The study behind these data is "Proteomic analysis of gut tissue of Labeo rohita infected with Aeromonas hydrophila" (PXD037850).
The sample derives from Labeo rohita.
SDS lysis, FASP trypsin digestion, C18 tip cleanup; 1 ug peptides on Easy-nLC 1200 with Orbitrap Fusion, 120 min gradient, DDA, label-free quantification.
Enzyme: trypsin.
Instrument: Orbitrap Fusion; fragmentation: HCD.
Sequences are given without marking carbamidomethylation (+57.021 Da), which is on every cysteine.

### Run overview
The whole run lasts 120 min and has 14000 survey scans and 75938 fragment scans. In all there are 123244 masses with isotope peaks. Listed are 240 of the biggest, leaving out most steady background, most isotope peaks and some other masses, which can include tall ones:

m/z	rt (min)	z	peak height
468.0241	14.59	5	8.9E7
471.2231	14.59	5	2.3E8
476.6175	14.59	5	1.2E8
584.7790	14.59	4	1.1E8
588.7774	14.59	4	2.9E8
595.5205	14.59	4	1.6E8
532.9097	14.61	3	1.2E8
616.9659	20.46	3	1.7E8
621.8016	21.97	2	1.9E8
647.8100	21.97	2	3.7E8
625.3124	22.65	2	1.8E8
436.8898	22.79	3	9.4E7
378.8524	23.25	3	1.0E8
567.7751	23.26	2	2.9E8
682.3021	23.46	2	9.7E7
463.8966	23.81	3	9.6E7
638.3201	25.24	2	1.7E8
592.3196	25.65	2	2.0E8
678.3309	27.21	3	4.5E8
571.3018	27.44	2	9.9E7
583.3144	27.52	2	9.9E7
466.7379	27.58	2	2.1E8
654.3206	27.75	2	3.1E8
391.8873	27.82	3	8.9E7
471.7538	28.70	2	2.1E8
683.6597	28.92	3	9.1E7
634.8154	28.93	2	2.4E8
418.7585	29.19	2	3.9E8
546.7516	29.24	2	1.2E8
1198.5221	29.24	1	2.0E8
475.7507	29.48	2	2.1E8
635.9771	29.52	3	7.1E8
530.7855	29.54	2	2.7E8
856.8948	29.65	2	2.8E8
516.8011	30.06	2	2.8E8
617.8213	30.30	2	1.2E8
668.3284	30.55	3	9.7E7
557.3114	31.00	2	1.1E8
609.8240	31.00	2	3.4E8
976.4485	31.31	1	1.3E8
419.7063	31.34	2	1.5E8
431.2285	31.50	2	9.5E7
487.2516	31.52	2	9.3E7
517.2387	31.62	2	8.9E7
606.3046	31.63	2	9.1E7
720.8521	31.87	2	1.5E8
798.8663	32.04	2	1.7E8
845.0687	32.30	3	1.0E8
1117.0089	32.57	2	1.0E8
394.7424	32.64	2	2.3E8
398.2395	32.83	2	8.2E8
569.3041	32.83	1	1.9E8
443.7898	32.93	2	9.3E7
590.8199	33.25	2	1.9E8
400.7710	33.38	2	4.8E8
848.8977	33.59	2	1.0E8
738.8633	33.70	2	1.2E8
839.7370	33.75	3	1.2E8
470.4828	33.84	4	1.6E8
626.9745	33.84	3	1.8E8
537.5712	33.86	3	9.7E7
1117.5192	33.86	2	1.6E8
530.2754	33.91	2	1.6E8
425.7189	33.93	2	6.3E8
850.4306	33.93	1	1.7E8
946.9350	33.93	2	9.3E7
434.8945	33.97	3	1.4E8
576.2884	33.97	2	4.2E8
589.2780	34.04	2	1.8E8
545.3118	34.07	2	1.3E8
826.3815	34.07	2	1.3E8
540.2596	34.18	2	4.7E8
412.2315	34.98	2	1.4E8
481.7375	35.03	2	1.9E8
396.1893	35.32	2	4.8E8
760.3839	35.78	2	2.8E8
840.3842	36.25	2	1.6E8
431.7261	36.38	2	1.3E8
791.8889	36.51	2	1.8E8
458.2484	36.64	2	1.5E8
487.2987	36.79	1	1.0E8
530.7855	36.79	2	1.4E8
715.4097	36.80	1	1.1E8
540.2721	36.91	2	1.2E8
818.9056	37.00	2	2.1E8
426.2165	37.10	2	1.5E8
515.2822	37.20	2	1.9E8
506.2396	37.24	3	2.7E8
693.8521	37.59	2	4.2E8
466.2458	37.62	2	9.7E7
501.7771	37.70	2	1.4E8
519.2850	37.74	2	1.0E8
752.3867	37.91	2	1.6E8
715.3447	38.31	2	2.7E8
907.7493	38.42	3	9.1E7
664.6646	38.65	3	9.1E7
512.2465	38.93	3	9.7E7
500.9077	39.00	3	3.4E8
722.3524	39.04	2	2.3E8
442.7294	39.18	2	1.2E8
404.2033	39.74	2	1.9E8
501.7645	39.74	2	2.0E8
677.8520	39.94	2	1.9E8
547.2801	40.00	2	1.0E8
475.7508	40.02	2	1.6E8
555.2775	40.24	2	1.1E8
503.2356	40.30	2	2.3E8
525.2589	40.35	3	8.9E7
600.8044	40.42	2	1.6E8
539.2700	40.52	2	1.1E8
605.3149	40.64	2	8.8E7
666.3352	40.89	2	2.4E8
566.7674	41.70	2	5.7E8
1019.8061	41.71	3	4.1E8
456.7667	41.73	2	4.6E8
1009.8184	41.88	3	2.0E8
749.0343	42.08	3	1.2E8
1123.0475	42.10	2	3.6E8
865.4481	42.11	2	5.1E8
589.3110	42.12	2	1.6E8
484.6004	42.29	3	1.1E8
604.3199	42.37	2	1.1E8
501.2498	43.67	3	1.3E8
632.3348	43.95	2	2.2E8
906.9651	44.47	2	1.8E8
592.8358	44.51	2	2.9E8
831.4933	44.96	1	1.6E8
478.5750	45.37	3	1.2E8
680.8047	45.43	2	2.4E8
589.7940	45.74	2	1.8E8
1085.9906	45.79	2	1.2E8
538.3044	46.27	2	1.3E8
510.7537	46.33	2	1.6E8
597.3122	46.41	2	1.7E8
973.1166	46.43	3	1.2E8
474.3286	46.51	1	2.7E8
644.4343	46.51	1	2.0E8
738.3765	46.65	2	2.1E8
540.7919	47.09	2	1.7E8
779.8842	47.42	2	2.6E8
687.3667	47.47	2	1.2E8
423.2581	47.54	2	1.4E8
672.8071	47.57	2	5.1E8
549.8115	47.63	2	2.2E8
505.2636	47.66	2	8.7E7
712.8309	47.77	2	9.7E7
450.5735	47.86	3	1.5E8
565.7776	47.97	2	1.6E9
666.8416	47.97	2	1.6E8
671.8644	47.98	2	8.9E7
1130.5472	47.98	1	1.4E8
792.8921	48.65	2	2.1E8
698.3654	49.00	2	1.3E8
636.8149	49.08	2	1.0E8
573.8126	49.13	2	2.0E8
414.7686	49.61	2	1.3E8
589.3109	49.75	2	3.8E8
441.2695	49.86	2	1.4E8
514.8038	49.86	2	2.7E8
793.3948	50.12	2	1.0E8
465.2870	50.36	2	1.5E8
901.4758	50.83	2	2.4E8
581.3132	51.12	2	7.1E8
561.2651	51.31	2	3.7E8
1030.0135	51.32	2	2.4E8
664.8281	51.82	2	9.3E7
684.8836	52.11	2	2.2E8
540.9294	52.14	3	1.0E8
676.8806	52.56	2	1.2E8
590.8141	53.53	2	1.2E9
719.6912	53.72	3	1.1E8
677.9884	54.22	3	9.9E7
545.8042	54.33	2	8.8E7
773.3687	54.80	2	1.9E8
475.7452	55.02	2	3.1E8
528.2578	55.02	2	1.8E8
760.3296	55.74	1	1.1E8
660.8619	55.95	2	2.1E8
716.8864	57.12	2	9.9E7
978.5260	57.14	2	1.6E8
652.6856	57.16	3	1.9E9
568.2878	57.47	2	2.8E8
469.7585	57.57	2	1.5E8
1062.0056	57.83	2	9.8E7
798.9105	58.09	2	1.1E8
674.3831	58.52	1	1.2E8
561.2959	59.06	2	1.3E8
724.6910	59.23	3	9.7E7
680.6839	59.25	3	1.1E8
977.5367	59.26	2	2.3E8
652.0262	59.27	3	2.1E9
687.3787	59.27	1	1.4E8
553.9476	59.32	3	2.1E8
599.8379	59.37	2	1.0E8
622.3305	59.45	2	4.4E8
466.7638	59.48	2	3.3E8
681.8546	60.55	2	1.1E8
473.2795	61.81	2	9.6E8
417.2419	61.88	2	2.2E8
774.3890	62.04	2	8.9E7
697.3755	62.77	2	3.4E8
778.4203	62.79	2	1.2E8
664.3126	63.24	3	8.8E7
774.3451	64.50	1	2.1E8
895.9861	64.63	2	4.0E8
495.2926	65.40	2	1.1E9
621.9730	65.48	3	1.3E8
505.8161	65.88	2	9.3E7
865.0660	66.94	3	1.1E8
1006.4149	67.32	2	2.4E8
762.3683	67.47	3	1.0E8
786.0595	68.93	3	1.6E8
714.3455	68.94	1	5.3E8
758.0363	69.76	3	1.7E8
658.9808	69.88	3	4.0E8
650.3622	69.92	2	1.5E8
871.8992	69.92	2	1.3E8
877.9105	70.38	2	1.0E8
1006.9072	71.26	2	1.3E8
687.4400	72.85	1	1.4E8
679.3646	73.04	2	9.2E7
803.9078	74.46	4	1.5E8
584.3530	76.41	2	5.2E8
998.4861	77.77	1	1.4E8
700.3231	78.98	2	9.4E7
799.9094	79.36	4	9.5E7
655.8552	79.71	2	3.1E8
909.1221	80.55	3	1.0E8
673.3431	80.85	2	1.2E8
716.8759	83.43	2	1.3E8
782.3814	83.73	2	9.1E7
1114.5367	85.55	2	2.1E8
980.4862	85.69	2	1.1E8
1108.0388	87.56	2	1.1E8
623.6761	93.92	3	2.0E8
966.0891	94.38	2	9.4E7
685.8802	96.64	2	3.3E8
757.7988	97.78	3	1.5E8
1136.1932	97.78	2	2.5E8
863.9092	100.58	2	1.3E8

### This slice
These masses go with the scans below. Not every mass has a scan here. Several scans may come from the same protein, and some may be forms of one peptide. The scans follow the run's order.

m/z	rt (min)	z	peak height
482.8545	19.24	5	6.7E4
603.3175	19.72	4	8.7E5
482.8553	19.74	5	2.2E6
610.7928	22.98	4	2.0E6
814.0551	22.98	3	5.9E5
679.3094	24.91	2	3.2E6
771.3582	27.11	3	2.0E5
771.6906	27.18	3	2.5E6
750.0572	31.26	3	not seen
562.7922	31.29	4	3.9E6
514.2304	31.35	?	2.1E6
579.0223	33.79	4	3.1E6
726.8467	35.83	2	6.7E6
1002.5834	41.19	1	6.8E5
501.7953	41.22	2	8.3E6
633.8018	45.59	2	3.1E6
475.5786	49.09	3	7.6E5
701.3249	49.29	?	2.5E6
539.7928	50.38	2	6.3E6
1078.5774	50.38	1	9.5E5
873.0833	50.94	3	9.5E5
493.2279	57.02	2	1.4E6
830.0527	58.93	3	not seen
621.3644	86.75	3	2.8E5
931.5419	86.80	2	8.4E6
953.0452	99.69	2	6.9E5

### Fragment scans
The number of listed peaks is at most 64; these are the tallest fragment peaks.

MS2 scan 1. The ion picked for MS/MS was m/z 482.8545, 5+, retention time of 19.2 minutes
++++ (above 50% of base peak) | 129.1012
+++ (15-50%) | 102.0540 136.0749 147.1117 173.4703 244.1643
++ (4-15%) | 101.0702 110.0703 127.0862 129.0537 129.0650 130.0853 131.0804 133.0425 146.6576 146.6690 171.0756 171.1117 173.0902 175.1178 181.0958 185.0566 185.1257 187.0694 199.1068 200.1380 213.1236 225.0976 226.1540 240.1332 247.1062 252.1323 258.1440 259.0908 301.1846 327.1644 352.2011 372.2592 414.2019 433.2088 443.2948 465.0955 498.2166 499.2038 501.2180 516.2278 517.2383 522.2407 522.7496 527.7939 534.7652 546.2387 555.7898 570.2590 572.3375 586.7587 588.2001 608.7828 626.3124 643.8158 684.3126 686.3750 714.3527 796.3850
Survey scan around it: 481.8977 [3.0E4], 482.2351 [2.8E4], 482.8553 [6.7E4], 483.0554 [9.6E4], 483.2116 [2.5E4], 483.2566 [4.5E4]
Top hit: KEEEPAKEAESKPTAVNEAKPK
Confidence: 0.90
Peak assignments: 102.0540 -> imm E | 129.1012 -> y1-H2O | 130.0853 -> y1-NH3 | 147.1117 -> y1 | 226.1540 -> y2-H2O | 240.1332 -> b2-H2O | 244.1643 -> y2 | 258.1440 -> b2 | 352.2011 -> y10+++ | 372.2592 -> y3 | 443.2948 -> y4 | 498.2166 -> b4-H2O | 499.2038 -> b4-NH3 | 516.2278 -> b4 | 527.7939 -> y10++ | 572.3375 -> y5 | 626.3124 -> PAKEAE internal | 684.3126 -> b6 | 686.3750 -> y6

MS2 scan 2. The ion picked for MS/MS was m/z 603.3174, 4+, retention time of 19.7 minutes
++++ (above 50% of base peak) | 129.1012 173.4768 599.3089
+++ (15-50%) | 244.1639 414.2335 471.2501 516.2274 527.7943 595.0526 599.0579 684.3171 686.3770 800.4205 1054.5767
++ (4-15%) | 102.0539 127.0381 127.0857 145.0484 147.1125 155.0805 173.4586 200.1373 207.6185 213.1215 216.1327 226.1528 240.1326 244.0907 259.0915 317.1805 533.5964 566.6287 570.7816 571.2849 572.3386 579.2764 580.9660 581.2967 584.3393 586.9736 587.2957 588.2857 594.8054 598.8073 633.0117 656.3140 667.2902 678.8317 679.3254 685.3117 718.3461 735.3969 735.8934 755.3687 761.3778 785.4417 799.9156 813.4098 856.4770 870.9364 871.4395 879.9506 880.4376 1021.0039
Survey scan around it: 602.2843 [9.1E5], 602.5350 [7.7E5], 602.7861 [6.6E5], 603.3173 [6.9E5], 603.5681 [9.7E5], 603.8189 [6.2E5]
The same neutral mass as scan 1, in a different charge state and at about the same time. Recurring here: scan 1's b4, b6, y1, y2, y5, y6 and y10++.
Top hit: KEEEPAKEAESKPTAVNEAKPK
Confidence: 0.99
Peak assignments: 102.0539 -> imm E | 129.1012 -> y1-H2O | 147.1125 -> y1 | 226.1528 -> y2-H2O | 240.1326 -> b2-H2O | 244.1639 -> y2 | 414.2335 -> SKPT internal | 516.2274 -> b4 | 527.7943 -> y10++ | 571.2849 -> y21++++ | 572.3386 -> y5 | 598.8073 -> prec-H2O++++ | 599.0579 -> prec-NH3++++ | 599.3089 -> prec-NH3++++ isotope | 667.2902 -> b6-NH3 | 678.8317 -> b12++ | 684.3171 -> b6 | 686.3770 -> y6 | 718.3461 -> b13-H2O++ | 735.3969 -> y14++ | 735.8934 -> y14++ isotope | 755.3687 -> b21+++ | 761.3778 -> y21+++ | 785.4417 -> y7 | 799.9156 -> y15++ | 800.4205 -> y15++ isotope | 813.4098 -> b15++ | 856.4770 -> y8 | 1054.5767 -> y10

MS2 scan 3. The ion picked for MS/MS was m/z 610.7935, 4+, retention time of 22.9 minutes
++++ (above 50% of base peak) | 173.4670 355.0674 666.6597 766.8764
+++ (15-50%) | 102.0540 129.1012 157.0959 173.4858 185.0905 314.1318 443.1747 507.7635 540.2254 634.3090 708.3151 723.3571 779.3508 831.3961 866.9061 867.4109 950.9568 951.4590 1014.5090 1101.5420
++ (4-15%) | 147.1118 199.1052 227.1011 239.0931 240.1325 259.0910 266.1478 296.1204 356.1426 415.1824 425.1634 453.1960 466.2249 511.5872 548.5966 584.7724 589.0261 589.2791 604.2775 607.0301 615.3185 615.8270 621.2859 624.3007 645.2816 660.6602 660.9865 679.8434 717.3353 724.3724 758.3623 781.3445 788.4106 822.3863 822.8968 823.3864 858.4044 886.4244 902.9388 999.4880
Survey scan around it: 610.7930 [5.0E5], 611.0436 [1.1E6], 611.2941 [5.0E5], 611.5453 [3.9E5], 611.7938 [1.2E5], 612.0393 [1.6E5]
Top hit: SPEEPPAAESSEKSPEQEQQKK
Confidence: 0.98
Peak assignments: 102.0540 -> imm E | 129.1012 -> y1-H2O | 147.1118 -> y1 | 157.0959 -> a2 | 185.0905 -> b2 | 199.1052 -> PE-CO internal | 227.1011 -> PE internal | 240.1325 -> PAA internal | 259.0910 -> EE internal | 266.1478 -> PPA internal | 296.1204 -> b3-H2O | 314.1318 -> b3 | 356.1426 -> PEE internal | 415.1824 -> a4 | 425.1634 -> b4-H2O | 443.1747 -> b4 | 453.1960 -> PEEP internal | 466.2249 -> PPAAE internal | 507.7635 -> y8++ | 511.5872 -> y13+++ | 540.2254 -> b5 | 589.0261 -> y21++++ | 589.2791 -> y21++++ isotope | 615.3185 -> y10++ | 621.2859 -> PEEPPA internal | 634.3090 -> y17+++ | 666.6597 -> y18+++ | 679.8434 -> y11++ | 708.3151 -> b7 | 723.3571 -> y12++ | 758.3623 -> y13-NH3++ | 766.8764 -> y13++ | 779.3508 -> b8 | 788.4106 -> y6 | 822.3863 -> y14-H2O++ | 831.3961 -> y14++ | 858.4044 -> y15-NH3++ | 866.9061 -> y15++ | 867.4109 -> y15++ isotope | 950.9568 -> y17++ | 951.4590 -> y17++ isotope | 999.4880 -> y18++ | 1014.5090 -> y8 | 1101.5420 -> y9

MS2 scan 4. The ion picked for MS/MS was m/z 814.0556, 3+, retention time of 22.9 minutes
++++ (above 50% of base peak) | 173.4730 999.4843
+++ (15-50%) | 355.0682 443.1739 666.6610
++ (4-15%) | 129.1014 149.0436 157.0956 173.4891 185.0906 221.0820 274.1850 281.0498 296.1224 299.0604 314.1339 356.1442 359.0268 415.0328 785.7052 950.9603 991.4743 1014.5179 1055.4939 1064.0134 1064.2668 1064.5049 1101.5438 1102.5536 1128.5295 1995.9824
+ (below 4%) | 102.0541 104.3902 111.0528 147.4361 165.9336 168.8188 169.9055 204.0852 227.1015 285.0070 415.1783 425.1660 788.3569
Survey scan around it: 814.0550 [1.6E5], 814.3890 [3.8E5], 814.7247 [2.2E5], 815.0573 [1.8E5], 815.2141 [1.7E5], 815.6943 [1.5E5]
Same neutral mass as scan 3, at another charge and at about the same time. Shared peaks include that scan's b2, b3, b4, y8, y9, y17++ and y18++.
Top hit: SPEEPPAAESSEKSPEQEQQKK
Confidence: 0.90
Peak assignments: 102.0541 -> imm E | 129.1014 -> y1-H2O | 157.0956 -> a2 | 185.0906 -> b2 | 296.1224 -> b3-H2O | 314.1339 -> b3 | 356.1442 -> PEE internal | 415.1783 -> a4 | 425.1660 -> b4-H2O | 443.1739 -> b4 | 950.9603 -> y17++ | 999.4843 -> y18++ | 1014.5179 -> y8 | 1055.4939 -> y19-NH3++ | 1064.0134 -> y19++ | 1101.5438 -> y9 | 1102.5536 -> y9 isotope | 1128.5295 -> y20++

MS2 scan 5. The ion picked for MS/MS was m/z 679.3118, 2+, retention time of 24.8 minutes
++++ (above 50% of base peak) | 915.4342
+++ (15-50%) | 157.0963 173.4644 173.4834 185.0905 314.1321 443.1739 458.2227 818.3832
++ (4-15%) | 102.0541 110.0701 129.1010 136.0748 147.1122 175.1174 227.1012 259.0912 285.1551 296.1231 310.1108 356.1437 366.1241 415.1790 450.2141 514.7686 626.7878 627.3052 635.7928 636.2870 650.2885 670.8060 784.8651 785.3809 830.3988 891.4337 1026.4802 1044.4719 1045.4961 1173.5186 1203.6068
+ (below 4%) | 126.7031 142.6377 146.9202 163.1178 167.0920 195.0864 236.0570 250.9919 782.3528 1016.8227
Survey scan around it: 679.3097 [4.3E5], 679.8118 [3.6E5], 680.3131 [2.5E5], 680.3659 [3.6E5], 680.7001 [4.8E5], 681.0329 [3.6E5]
Relative to scan 3, the neutral mass is about 1082.54 Da lighter. The peaks in common include scan 3's b2, b3, b4 and y1. Shifted by that mass, divided by the ion's charge: that scan's y18++ to 458.2227 (y9++ here).
Top hit: SPEEPPAAESSEK
Confidence: 0.99
Peak assignments: 102.0541 -> imm E | 129.1010 -> y1-H2O | 147.1122 -> y1 | 157.0963 -> a2 | 185.0905 -> b2 | 227.1012 -> PE internal | 259.0912 -> EE internal | 296.1231 -> b3-H2O | 314.1321 -> b3 | 356.1437 -> PEE internal | 415.1790 -> a4 | 443.1739 -> b4 | 450.2141 -> y4 | 458.2227 -> y9++ | 626.7878 -> y12-H2O++ | 635.7928 -> y12++ | 650.2885 -> y6 | 818.3832 -> y8 | 915.4342 -> y9 | 1026.4802 -> y10-H2O | 1044.4719 -> y10 | 1173.5186 -> y11

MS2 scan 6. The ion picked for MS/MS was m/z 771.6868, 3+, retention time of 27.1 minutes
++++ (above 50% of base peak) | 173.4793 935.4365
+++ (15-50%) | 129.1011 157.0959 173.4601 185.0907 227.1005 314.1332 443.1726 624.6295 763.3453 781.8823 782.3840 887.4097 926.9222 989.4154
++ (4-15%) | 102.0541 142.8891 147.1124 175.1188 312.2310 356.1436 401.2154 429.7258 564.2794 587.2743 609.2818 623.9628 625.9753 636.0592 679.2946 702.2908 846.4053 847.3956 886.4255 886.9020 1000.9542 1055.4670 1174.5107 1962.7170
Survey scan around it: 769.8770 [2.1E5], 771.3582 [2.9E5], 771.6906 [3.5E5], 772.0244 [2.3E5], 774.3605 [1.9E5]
Top hit: SPEEPPAAESSEKSPEQEQQK picked at isotope +1
Confidence: 0.90
Peak assignments: 102.0541 -> imm E | 129.1011 -> y1-H2O | 147.1124 -> y1 | 157.0959 -> a2 | 185.0907 -> b2 | 314.1332 -> b3 | 356.1436 -> PEE internal | 443.1726 -> b4 | 886.4255 -> y7 | 886.9020 -> y16++ | 887.4097 -> y16++ isotope | 926.9222 -> y17-NH3++ | 935.4365 -> y17++ | 1055.4670 -> y19-H2O++

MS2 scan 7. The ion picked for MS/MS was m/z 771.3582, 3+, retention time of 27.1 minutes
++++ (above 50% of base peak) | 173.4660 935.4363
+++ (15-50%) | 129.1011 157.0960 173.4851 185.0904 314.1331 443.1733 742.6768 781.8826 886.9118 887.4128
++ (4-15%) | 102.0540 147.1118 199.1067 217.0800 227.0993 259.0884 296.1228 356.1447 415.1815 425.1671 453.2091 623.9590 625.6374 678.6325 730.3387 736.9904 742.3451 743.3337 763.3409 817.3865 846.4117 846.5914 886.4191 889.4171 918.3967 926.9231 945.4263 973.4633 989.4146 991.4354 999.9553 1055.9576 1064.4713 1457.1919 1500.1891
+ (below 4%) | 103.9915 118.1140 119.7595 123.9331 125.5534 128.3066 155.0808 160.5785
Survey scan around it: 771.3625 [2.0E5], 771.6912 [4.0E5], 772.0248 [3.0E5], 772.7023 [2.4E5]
Compared with scan 3, the neutral mass is about 128.09 Da lighter. Shared peaks include scan 3's b2, b3, b4 and y1. Shifted by that mass, divided by the ion's charge: scan 3's y8 to 886.4191 (y7 here), y17++ to 886.9118 (y16++ here), y18++ to 935.4363 (y17++ here).
Top hit: SPEEPPAAESSEKSPEQEQQK
Confidence: 0.90
Peak assignments: 102.0540 -> imm E | 129.1011 -> y1-H2O | 147.1118 -> y1 | 157.0960 -> a2 | 185.0904 -> b2 | 199.1067 -> PE-CO internal | 217.0800 -> ES internal | 227.0993 -> PE internal | 259.0884 -> EE internal | 296.1228 -> b3-H2O | 314.1331 -> b3 | 356.1447 -> PEE internal | 415.1815 -> a4 | 425.1671 -> b4-H2O | 443.1733 -> b4 | 886.4191 -> y7 | 886.9118 -> y16++ | 887.4128 -> y16++ isotope | 926.9231 -> y17-NH3++ | 935.4363 -> y17++ | 991.4354 -> y18-NH3++ | 999.9553 -> y18++ | 1055.9576 -> y19-NH3++ | 1064.4713 -> y19++

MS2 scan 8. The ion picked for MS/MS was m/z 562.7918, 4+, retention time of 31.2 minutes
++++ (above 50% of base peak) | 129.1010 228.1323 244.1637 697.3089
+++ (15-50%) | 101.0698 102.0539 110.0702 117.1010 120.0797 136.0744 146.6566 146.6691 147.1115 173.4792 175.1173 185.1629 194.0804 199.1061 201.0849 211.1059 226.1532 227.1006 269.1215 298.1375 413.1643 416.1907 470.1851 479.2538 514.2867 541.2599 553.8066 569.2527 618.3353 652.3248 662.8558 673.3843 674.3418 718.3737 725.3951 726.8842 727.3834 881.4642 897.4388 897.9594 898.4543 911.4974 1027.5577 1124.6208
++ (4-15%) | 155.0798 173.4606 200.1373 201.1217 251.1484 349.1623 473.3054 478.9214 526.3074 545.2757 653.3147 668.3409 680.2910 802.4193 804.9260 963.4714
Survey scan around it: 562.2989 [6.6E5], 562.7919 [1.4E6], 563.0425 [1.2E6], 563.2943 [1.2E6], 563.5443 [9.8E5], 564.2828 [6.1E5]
Top hit: VQPEADGVQAEPPKEAETKPK
Confidence: 0.99
Peak assignments: 101.0698 -> imm Q | 102.0539 -> imm E | 129.1010 -> y1-H2O | 147.1115 -> y1 | 199.1061 -> PE-CO internal | 200.1373 -> a2 | 201.0849 -> EA internal | 211.1059 -> b2-NH3 | 226.1532 -> y2-H2O | 227.1006 -> PE internal | 228.1323 -> b2 | 244.1637 -> y2 | 298.1375 -> PEA internal | 413.1643 -> PEAD internal | 470.1851 -> PEADG internal | 473.3054 -> y4 | 514.2867 -> y9++ | 553.8066 -> y10-H2O++ | 569.2527 -> PEADGV internal | 618.3353 -> y11-H2O++ | 652.3248 -> PPKEAE internal | 662.8558 -> y12++ | 673.3843 -> y6 | 674.3418 -> y19+++ | 680.2910 -> b7-NH3 | 697.3089 -> b7 | 718.3737 -> y13-NH3++ | 726.8842 -> y13++ | 727.3834 -> y13++ isotope | 802.4193 -> y7 | 804.9260 -> y15++ | 897.9594 -> y17++ | 898.4543 -> y17++ isotope | 1027.5577 -> y9 | 1124.6208 -> y10

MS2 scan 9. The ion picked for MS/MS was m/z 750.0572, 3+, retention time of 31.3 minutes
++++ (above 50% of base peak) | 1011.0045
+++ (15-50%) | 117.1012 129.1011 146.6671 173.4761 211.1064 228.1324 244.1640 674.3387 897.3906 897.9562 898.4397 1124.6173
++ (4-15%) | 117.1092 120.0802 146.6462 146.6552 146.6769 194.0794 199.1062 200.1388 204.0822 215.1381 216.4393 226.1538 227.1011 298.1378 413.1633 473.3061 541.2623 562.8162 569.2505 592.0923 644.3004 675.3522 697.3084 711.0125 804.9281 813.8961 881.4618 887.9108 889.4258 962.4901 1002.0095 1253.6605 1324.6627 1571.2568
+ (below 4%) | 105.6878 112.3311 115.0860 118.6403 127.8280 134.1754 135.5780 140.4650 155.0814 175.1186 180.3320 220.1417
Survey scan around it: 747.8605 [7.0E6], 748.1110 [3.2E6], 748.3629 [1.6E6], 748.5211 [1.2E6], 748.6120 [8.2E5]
Same neutral mass as scan 8, at another charge and at about the same time. Shared peaks include scan 8's b2, b7, y2, y4, y10, y15++, y17++ and y19+++.
Top hit: VQPEADGVQAEPPKEAETKPK
Confidence: 0.90
Peak assignments: 129.1011 -> y1-H2O | 199.1062 -> PE-CO internal | 200.1388 -> a2 | 211.1064 -> b2-NH3 | 226.1538 -> y2-H2O | 227.1011 -> PE internal | 228.1324 -> b2 | 244.1640 -> y2 | 298.1378 -> PEA internal | 413.1633 -> PEAD internal | 473.3061 -> y4 | 562.8162 -> y10++ | 569.2505 -> PEADGV internal | 674.3387 -> y19+++ | 697.3084 -> b7 | 804.9281 -> y15++ | 897.9562 -> y17++ | 962.4901 -> y18++ | 1002.0095 -> y19-H2O++ | 1011.0045 -> y19++ | 1124.6173 -> y10 | 1253.6605 -> y11

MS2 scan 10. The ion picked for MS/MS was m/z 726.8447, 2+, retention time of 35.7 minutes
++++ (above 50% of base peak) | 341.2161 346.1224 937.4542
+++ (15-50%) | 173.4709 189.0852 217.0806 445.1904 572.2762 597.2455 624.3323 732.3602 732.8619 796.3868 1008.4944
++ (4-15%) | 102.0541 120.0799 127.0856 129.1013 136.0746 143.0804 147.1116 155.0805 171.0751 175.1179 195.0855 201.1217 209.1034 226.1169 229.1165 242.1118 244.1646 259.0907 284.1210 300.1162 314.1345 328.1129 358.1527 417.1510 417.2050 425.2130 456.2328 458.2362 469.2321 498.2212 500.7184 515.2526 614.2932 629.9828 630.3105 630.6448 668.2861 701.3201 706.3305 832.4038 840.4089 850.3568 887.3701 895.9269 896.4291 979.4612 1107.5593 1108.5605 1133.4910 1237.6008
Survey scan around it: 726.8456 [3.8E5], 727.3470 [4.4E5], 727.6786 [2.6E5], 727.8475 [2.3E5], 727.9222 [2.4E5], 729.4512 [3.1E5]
Top hit: SEEVAPSEPADPPK
Confidence: 0.99
Peak assignments: 102.0541 -> imm E | 129.1013 -> y1-H2O | 147.1116 -> y1 | 189.0852 -> a2 | 201.1217 -> EV-CO internal | 217.0806 -> b2 | 229.1165 -> EV internal | 244.1646 -> y2 | 259.0907 -> EE internal | 284.1210 -> PAD internal | 314.1345 -> PSE internal | 328.1129 -> b3-H2O | 341.2161 -> y3 | 346.1224 -> b3 | 445.1904 -> b4 | 469.2321 -> y9++ | 498.2212 -> b5-H2O | 597.2455 -> PSEPAD internal | 624.3323 -> y6 | 840.4089 -> y8 | 937.4542 -> y9 | 1008.4944 -> y10 | 1107.5593 -> y11

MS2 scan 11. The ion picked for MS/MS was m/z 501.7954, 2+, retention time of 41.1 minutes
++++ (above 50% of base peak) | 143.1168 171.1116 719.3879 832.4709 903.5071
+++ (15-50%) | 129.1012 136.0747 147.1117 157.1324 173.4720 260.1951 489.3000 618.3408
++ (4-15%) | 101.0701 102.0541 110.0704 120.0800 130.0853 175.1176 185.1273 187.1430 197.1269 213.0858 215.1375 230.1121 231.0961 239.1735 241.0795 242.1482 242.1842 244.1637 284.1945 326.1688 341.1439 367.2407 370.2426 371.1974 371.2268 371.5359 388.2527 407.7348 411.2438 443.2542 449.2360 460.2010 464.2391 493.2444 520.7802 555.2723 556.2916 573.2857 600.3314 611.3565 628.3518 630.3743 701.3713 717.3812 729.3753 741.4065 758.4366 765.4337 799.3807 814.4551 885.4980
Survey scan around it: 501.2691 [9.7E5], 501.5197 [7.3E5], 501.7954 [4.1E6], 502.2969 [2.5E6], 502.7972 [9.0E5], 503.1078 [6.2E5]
Top hit: VALTETQLK
Confidence: 0.99
Peak assignments: 101.0701 -> imm Q | 102.0541 -> imm E | 129.1012 -> y1-H2O | 130.0853 -> y1-NH3 | 143.1168 -> a2 | 147.1117 -> y1 | 157.1324 -> AL-CO internal | 171.1116 -> b2 | 185.1273 -> AL internal | 187.1430 -> LT-CO internal | 197.1269 -> LT-H2O internal | 213.0858 -> TE-H2O internal | 215.1375 -> LT internal | 230.1121 -> TQ internal | 231.0961 -> TE internal | 242.1482 -> QL internal | 242.1842 -> y2-H2O | 260.1951 -> y2 | 284.1945 -> b3 | 370.2426 -> y3-H2O | 371.2268 -> y3-NH3 | 388.2527 -> y3 | 407.7348 -> y7-H2O++ | 443.2542 -> y8-H2O++ | 460.2010 -> TETQ internal | 489.3000 -> y4 | 600.3314 -> y5-H2O | 618.3408 -> y5 | 701.3713 -> y6-H2O | 719.3879 -> y6 | 814.4551 -> y7-H2O | 832.4709 -> y7 | 885.4980 -> y8-H2O | 903.5071 -> y8

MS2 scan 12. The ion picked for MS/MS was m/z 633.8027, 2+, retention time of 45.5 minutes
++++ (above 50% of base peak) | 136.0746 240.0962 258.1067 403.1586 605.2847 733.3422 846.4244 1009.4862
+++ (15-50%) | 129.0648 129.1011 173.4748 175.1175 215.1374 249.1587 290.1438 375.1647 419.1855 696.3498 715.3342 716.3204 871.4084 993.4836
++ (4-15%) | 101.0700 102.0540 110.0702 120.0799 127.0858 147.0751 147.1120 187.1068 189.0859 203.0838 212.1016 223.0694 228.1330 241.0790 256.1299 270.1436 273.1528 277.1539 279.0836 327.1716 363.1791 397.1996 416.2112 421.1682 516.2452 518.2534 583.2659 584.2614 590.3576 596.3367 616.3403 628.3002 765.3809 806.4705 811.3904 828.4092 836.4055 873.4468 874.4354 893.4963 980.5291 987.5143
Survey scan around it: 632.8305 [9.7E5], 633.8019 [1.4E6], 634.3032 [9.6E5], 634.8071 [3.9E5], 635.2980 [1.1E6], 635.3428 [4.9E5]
Top hit: EQYLQSVEDR
Confidence: 0.99
Peak assignments: 101.0700 -> imm Q | 102.0540 -> a1 | 136.0746 -> imm Y | 175.1175 -> y1 | 187.1068 -> SV internal | 240.0962 -> b2-H2O | 241.0790 -> b2-NH3 | 249.1587 -> YL-CO internal | 258.1067 -> b2 | 277.1539 -> YL internal | 290.1438 -> y2 | 403.1586 -> b3-H2O | 419.1855 -> y3 | 421.1682 -> b3 | 516.2452 -> b4-H2O | 518.2534 -> y4 | 605.2847 -> y5 | 715.3342 -> y6-H2O | 716.3204 -> y6-NH3 | 733.3422 -> y6 | 828.4092 -> y7-H2O | 846.4244 -> y7 | 1009.4862 -> y8

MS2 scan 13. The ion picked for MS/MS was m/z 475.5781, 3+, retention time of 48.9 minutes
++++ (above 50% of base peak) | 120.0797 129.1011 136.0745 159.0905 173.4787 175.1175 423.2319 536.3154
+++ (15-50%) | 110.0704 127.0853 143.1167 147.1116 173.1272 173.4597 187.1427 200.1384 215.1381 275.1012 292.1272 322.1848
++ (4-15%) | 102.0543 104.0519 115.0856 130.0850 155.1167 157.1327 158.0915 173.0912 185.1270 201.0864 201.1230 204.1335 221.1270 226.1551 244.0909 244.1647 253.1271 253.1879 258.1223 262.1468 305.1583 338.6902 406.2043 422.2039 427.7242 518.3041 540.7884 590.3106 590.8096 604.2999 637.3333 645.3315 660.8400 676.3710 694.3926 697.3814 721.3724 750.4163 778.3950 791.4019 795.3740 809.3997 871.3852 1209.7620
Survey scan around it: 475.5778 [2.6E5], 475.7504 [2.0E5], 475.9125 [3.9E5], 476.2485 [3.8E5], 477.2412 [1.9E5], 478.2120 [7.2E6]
Top hit: IKNEMDGTLTFR
Confidence: 0.98
Peak assignments: 102.0543 -> imm E | 104.0519 -> imm M | 120.0797 -> imm F | 158.0915 -> y1-NH3 | 175.1175 -> y1 | 305.1583 -> y2-NH3 | 322.1848 -> y2 | 338.6902 -> y6-H2O++ | 406.2043 -> y3-NH3 | 423.2319 -> y3 | 518.3041 -> y4-H2O | 536.3154 -> y4 | 676.3710 -> y6-H2O | 791.4019 -> y7-H2O | 871.3852 -> b8-H2O

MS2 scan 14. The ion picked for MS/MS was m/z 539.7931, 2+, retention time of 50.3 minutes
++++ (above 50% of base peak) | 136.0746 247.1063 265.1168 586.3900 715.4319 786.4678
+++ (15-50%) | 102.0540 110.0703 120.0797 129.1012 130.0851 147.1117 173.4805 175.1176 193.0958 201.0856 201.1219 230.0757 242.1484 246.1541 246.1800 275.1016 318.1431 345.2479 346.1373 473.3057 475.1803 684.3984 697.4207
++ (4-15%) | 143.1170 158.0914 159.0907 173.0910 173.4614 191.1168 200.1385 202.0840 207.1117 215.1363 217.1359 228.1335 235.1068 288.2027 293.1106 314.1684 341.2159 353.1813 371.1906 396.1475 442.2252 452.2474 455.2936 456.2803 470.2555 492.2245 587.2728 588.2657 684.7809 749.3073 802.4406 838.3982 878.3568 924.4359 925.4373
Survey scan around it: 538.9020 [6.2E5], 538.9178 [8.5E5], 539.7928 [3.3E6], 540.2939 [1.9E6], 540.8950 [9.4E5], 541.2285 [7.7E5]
Top hit: EYAELQVVK
Confidence: 0.99
Peak assignments: 102.0540 -> a1 | 129.1012 -> y1-H2O | 130.0851 -> y1-NH3 | 136.0746 -> imm Y | 147.1117 -> y1 | 173.0910 -> AE-CO internal | 200.1385 -> QV-CO internal | 201.0856 -> AE internal | 207.1117 -> YA-CO internal | 228.1335 -> QV internal | 235.1068 -> YA internal | 242.1484 -> LQ internal | 246.1800 -> y2 | 265.1168 -> a2 | 275.1016 -> b2-H2O | 293.1106 -> b2 | 314.1684 -> AEL internal | 341.2159 -> LQV internal | 345.2479 -> y3 | 346.1373 -> b3-H2O | 353.1813 -> ELQ-H2O internal | 371.1906 -> ELQ internal | 442.2252 -> AELQ internal | 455.2936 -> y4-H2O | 456.2803 -> y4-NH3 | 470.2555 -> ELQV internal | 473.3057 -> y4 | 475.1803 -> b4-H2O | 586.3900 -> y5 | 588.2657 -> b5-H2O | 697.4207 -> y6-H2O | 715.4319 -> y6 | 786.4678 -> y7

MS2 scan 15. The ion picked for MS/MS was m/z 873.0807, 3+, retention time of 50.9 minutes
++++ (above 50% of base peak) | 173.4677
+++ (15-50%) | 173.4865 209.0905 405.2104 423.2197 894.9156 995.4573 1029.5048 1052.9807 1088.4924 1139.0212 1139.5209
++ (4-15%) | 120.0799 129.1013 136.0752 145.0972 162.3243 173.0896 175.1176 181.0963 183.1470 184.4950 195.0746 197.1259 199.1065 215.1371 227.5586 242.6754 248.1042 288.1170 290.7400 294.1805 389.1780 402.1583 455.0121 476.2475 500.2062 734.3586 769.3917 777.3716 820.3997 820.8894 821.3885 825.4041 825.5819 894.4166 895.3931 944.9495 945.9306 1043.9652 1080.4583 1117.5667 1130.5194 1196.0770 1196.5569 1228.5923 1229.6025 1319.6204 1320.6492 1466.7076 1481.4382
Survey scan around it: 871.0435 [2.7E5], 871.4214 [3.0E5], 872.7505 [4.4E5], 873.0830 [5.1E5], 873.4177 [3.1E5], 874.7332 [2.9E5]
Top hit: EPITADTTFSSFSDDKPTSEQGKK picked at isotope +1
Confidence: 0.90
Peak assignments: 120.0799 -> imm F | 129.1013 -> y1-H2O | 199.1065 -> a2 | 209.0905 -> b2-H2O | 288.1170 -> TAD internal | 402.1583 -> SEQG internal | 423.2197 -> b4-H2O | 777.3716 -> y14++ | 820.8894 -> y15++ | 821.3885 -> y15++ isotope | 894.4166 -> y16++ | 894.9156 -> y16++ isotope | 944.9495 -> y17++ | 995.4573 -> y18++ | 1043.9652 -> y19-H2O++ | 1052.9807 -> y19++ | 1088.4924 -> y20++ | 1117.5667 -> y10 | 1130.5194 -> y21-NH3++ | 1139.0212 -> y21++ | 1139.5209 -> y21++ isotope | 1319.6204 -> y12 | 1466.7076 -> y13

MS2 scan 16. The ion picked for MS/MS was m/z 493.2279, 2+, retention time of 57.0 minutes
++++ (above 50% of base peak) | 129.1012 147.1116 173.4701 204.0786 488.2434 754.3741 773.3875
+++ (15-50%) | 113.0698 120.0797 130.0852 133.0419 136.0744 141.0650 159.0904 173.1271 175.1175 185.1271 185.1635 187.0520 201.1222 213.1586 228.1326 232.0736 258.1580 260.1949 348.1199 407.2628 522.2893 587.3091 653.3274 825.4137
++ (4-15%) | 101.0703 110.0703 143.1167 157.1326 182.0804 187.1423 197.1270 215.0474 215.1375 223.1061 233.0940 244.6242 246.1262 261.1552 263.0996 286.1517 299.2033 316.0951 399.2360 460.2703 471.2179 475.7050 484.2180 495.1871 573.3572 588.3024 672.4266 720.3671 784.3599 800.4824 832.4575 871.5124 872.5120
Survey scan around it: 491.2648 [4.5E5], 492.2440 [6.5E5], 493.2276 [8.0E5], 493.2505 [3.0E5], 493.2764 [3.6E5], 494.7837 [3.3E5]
Top hit: CATMDFLK
Confidence: 0.99
Peak assignments: 120.0797 -> imm F | 129.1012 -> y1-H2O | 130.0852 -> y1-NH3 | 133.0419 -> a1 | 147.1116 -> y1 | 204.0786 -> a2 | 232.0736 -> b2 | 260.1949 -> y2 | 348.1199 -> TMD internal | 407.2628 -> y3 | 484.2180 -> prec-H2O++ | 495.1871 -> TMDF internal | 522.2893 -> y4 | 653.3274 -> y5 | 754.3741 -> y6 | 825.4137 -> y7

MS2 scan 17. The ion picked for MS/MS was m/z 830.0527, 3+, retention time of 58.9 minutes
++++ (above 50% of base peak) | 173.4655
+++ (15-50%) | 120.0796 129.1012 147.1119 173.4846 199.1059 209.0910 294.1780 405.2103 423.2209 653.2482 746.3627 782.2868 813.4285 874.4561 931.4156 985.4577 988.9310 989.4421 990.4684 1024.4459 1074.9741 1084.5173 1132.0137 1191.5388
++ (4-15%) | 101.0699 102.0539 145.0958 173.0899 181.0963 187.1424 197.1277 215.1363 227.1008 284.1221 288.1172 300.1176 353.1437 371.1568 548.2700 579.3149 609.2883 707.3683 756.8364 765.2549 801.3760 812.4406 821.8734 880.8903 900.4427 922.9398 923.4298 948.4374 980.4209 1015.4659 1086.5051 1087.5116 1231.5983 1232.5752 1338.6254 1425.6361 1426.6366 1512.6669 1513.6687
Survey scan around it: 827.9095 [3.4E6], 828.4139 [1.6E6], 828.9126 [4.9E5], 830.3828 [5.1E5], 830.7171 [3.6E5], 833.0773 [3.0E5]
Top hit: EPITADTTFSSFSDDKPTSEQGK
Confidence: 0.99
Peak assignments: 101.0699 -> imm Q | 102.0539 -> a1 | 120.0796 -> imm F | 129.1012 -> y1-H2O | 147.1119 -> y1 | 199.1059 -> a2 | 209.0910 -> b2-H2O | 227.1008 -> b2 | 288.1172 -> TAD internal | 423.2209 -> b4-H2O | 609.2883 -> b6-H2O | 746.3627 -> y7 | 756.8364 -> y14++ | 874.4561 -> y8 | 880.8903 -> y16++ | 931.4156 -> y17++ | 980.4209 -> y18-NH3++ | 988.9310 -> y18++ | 1024.4459 -> y19++ | 1074.9741 -> y20++ | 1086.5051 -> y10-H2O | 1087.5116 -> y10-H2O isotope | 1191.5388 -> y11 | 1425.6361 -> y13 | 1426.6366 -> y13 isotope | 1512.6669 -> y14 | 1513.6687 -> y14 isotope

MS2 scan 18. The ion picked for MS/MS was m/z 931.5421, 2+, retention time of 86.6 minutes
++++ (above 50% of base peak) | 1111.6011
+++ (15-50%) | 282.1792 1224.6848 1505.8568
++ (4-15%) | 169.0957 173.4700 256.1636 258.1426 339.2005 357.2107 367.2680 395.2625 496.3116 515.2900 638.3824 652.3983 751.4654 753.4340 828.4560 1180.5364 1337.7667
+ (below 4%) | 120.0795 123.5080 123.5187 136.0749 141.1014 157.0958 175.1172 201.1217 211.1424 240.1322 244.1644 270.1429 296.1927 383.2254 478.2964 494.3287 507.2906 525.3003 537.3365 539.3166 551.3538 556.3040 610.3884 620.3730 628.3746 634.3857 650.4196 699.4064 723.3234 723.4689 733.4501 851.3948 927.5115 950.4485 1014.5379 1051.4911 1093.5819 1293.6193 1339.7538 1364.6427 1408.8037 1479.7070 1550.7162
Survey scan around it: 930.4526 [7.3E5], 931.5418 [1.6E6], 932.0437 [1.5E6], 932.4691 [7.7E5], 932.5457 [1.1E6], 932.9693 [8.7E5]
Top hit: VGVTPALLPSVEALPVGSR
Confidence: 0.99
Peak assignments: 141.1014 -> PA-CO internal | 157.0958 -> b2 | 169.0957 -> PA internal | 175.1172 -> y1 | 201.1217 -> VT internal | 211.1424 -> LP internal | 240.1322 -> GVT-H2O internal | 256.1636 -> b3 | 258.1426 -> GVT internal | 270.1429 -> TPA internal | 282.1792 -> PAL internal | 339.2005 -> b4-H2O | 357.2107 -> b4 | 383.2254 -> TPAL internal | 395.2625 -> PALL internal | 507.2906 -> b6-H2O | 515.2900 -> y5 | 525.3003 -> b6 | 556.3040 -> y11++ | 610.3884 -> a7 | 620.3730 -> b7-H2O | 628.3746 -> y6 | 638.3824 -> b7 | 699.4064 -> y7 | 723.4689 -> a8 | 733.4501 -> b8-H2O | 751.4654 -> b8 | 753.4340 -> y15++ | 828.4560 -> y8 | 927.5115 -> y9 | 1093.5819 -> y11-H2O | 1111.6011 -> y11 | 1224.6848 -> y12 | 1337.7667 -> y13 | 1408.8037 -> y14 | 1505.8568 -> y15
Likely co-fragmented peptide: LTVADALETVQFEDGQK, charge 2, m/z 932.47; its peaks: 723.3234 -> y6 | 950.4485 -> y8 | 1051.4911 -> y9 | 1180.5364 -> y10 | 1293.6193 -> y11 | 1550.7162 -> y14

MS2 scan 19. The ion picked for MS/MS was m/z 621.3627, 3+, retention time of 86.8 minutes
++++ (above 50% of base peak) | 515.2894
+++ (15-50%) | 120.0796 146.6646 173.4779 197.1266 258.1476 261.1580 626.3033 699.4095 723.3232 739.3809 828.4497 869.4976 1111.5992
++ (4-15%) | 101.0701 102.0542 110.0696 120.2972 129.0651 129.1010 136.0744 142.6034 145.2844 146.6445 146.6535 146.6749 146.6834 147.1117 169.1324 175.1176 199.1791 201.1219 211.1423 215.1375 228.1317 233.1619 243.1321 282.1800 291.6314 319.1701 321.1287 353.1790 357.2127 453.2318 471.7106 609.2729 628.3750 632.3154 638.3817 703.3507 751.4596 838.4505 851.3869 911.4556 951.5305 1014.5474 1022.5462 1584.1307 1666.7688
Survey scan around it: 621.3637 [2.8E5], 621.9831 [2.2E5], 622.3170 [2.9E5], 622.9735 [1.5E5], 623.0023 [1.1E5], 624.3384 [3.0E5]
Same neutral mass as scan 18, in a different charge state and at about the same time. Shared peaks include that scan's b7, b8, y1, y5, y6, y7, y8 and y11.
Top hit: VGVTPALLPSVEALPVGSR
Confidence: 0.99
Peak assignments: 102.0542 -> imm E | 129.1010 -> a2 | 175.1176 -> y1 | 258.1476 -> y5++ | 282.1800 -> PAL internal | 319.1701 -> y3 | 357.2127 -> b4 | 515.2894 -> y5 | 628.3750 -> y6 | 638.3817 -> b7 | 699.4095 -> y7 | 751.4596 -> b8 | 828.4497 -> y8 | 1014.5474 -> y10 | 1111.5992 -> y11

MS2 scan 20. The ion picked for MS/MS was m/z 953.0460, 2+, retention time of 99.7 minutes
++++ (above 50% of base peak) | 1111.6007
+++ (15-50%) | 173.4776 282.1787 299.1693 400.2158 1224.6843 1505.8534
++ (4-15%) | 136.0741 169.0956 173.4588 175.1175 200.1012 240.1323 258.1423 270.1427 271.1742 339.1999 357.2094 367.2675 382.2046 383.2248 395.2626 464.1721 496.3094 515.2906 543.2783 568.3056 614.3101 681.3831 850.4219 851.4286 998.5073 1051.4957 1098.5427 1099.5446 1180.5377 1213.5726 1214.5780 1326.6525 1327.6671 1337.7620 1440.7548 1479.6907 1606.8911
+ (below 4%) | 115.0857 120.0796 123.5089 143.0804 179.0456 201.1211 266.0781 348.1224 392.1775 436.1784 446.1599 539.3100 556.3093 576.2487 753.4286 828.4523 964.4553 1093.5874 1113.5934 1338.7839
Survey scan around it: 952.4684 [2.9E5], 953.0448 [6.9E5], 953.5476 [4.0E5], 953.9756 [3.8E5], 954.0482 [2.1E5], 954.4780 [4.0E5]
Against scan 18, this peptide measures about 43.01 Da heavier. Recurring here: that scan's y5, y8, y11, y11++, y12, y13, y15 and y15++. Shifted by that mass: scan 18's b2 to 200.1012, b3 to 299.1693, b4 to 400.2158, b6 to 568.3056, b7 to 681.3831.
Top hit: (carb)-VGVTPALLPSVEALPVGSR
Confidence: 0.90
Peak assignments: 115.0857 -> a1 | 143.0804 -> b1 | 169.0956 -> PA internal | 175.1175 -> y1 | 200.1012 -> b2 | 201.1211 -> VT internal | 240.1323 -> GVT-H2O internal | 258.1423 -> GVT internal | 270.1427 -> TPA internal | 271.1742 -> a3 | 282.1787 -> PAL internal | 299.1693 -> b3 | 382.2046 -> b4-H2O | 383.2248 -> TPAL internal | 395.2626 -> PALL internal | 400.2158 -> b4 | 515.2906 -> y5 | 556.3093 -> y11++ | 568.3056 -> b6 | 681.3831 -> b7 | 753.4286 -> y15++ | 828.4523 -> y8 | 1093.5874 -> y11-H2O | 1111.6007 -> y11 | 1224.6843 -> y12 | 1337.7620 -> y13 | 1505.8534 -> y15 | 1606.8911 -> y16

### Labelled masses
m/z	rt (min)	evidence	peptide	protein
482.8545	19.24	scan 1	KEEEPAKEAESKPTAVNEAKPK	Outer dynein arm-docking complex subunit 4 (A0A498LWD3)
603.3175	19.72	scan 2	KEEEPAKEAESKPTAVNEAKPK	Outer dynein arm-docking complex subunit 4 (A0A498LWD3)
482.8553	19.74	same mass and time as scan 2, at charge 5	KEEEPAKEAESKPTAVNEAKPK	Outer dynein arm-docking complex subunit 4 (A0A498LWD3)
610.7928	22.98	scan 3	SPEEPPAAESSEKSPEQEQQKK	Outer dynein arm-docking complex subunit 4 (A0A498LWD3)
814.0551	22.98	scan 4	SPEEPPAAESSEKSPEQEQQKK	Outer dynein arm-docking complex subunit 4 (A0A498LWD3)
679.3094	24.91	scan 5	SPEEPPAAESSEK	Outer dynein arm-docking complex subunit 4 (A0A498LWD3)
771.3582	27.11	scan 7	SPEEPPAAESSEKSPEQEQQK	Outer dynein arm-docking complex subunit 4 (A0A498LWD3)
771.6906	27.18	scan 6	SPEEPPAAESSEKSPEQEQQK picked at isotope +1	Outer dynein arm-docking complex subunit 4 (A0A498LWD3)
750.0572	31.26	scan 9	VQPEADGVQAEPPKEAETKPK	Outer dynein arm-docking complex subunit 4 (A0A498LWD3)
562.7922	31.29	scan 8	VQPEADGVQAEPPKEAETKPK	Outer dynein arm-docking complex subunit 4 (A0A498LWD3)
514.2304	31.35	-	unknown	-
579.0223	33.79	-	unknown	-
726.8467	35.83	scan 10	SEEVAPSEPADPPK	Outer dynein arm-docking complex subunit 4 (A0A498LWD3)
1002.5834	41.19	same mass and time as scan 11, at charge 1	VALTETQLK	Outer dynein arm-docking complex subunit 4 (A0A498LWD3)
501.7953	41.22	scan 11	VALTETQLK	Outer dynein arm-docking complex subunit 4 (A0A498LWD3)
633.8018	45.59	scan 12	EQYLQSVEDR	Succinate dehydrogenase [ubiquinone] iron-sulfur subunit, mitochondrial (A0ABQ8LAU6)
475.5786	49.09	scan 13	IKNEMDGTLTFR	Succinate dehydrogenase [ubiquinone] iron-sulfur subunit, mitochondrial (A0ABQ8LAU6)
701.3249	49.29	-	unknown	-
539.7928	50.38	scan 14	EYAELQVVK	Outer dynein arm-docking complex subunit 4 (A0A498LWD3)
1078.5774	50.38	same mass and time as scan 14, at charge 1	EYAELQVVK	Outer dynein arm-docking complex subunit 4 (A0A498LWD3)
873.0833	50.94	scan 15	EPITADTTFSSFSDDKPTSEQGKK picked at isotope +1	Outer dynein arm-docking complex subunit 4 (A0A498LWD3)
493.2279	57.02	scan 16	CATMDFLK	Outer dynein arm-docking complex subunit 4 (A0A498LWD3)
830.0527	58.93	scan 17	EPITADTTFSSFSDDKPTSEQGK	Outer dynein arm-docking complex subunit 4 (A0A498LWD3)
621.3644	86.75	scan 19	VGVTPALLPSVEALPVGSR	Outer dynein arm-docking complex subunit 4 (A0A498LWD3)
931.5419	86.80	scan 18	VGVTPALLPSVEALPVGSR	Outer dynein arm-docking complex subunit 4 (A0A498LWD3)
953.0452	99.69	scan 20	(carb)-VGVTPALLPSVEALPVGSR	Outer dynein arm-docking complex subunit 4 (A0A498LWD3)

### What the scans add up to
- Scans 1, 2, 3, 4, 5, 6, 7, 8, 9, 10, 11, 14, 15, 16, 17, 18, 19 and 20: 12 peptides of Outer dynein arm-docking complex subunit 4 (ROHU_029291, A0A498LWD3). These scans cover residues 527-540, 584-605, 632-653, 670-690, 712-719, 771-779, 804-812, 821-839 and 896-919 of its 931 residues.
- Scans 12 and 13: 2 peptides of Succinate dehydrogenase [ubiquinone] iron-sulfur subunit, mitochondrial (H4Q32_030783, A0ABQ8LAU6). These scans cover residues 77-88 and 190-199 of its 303 residues.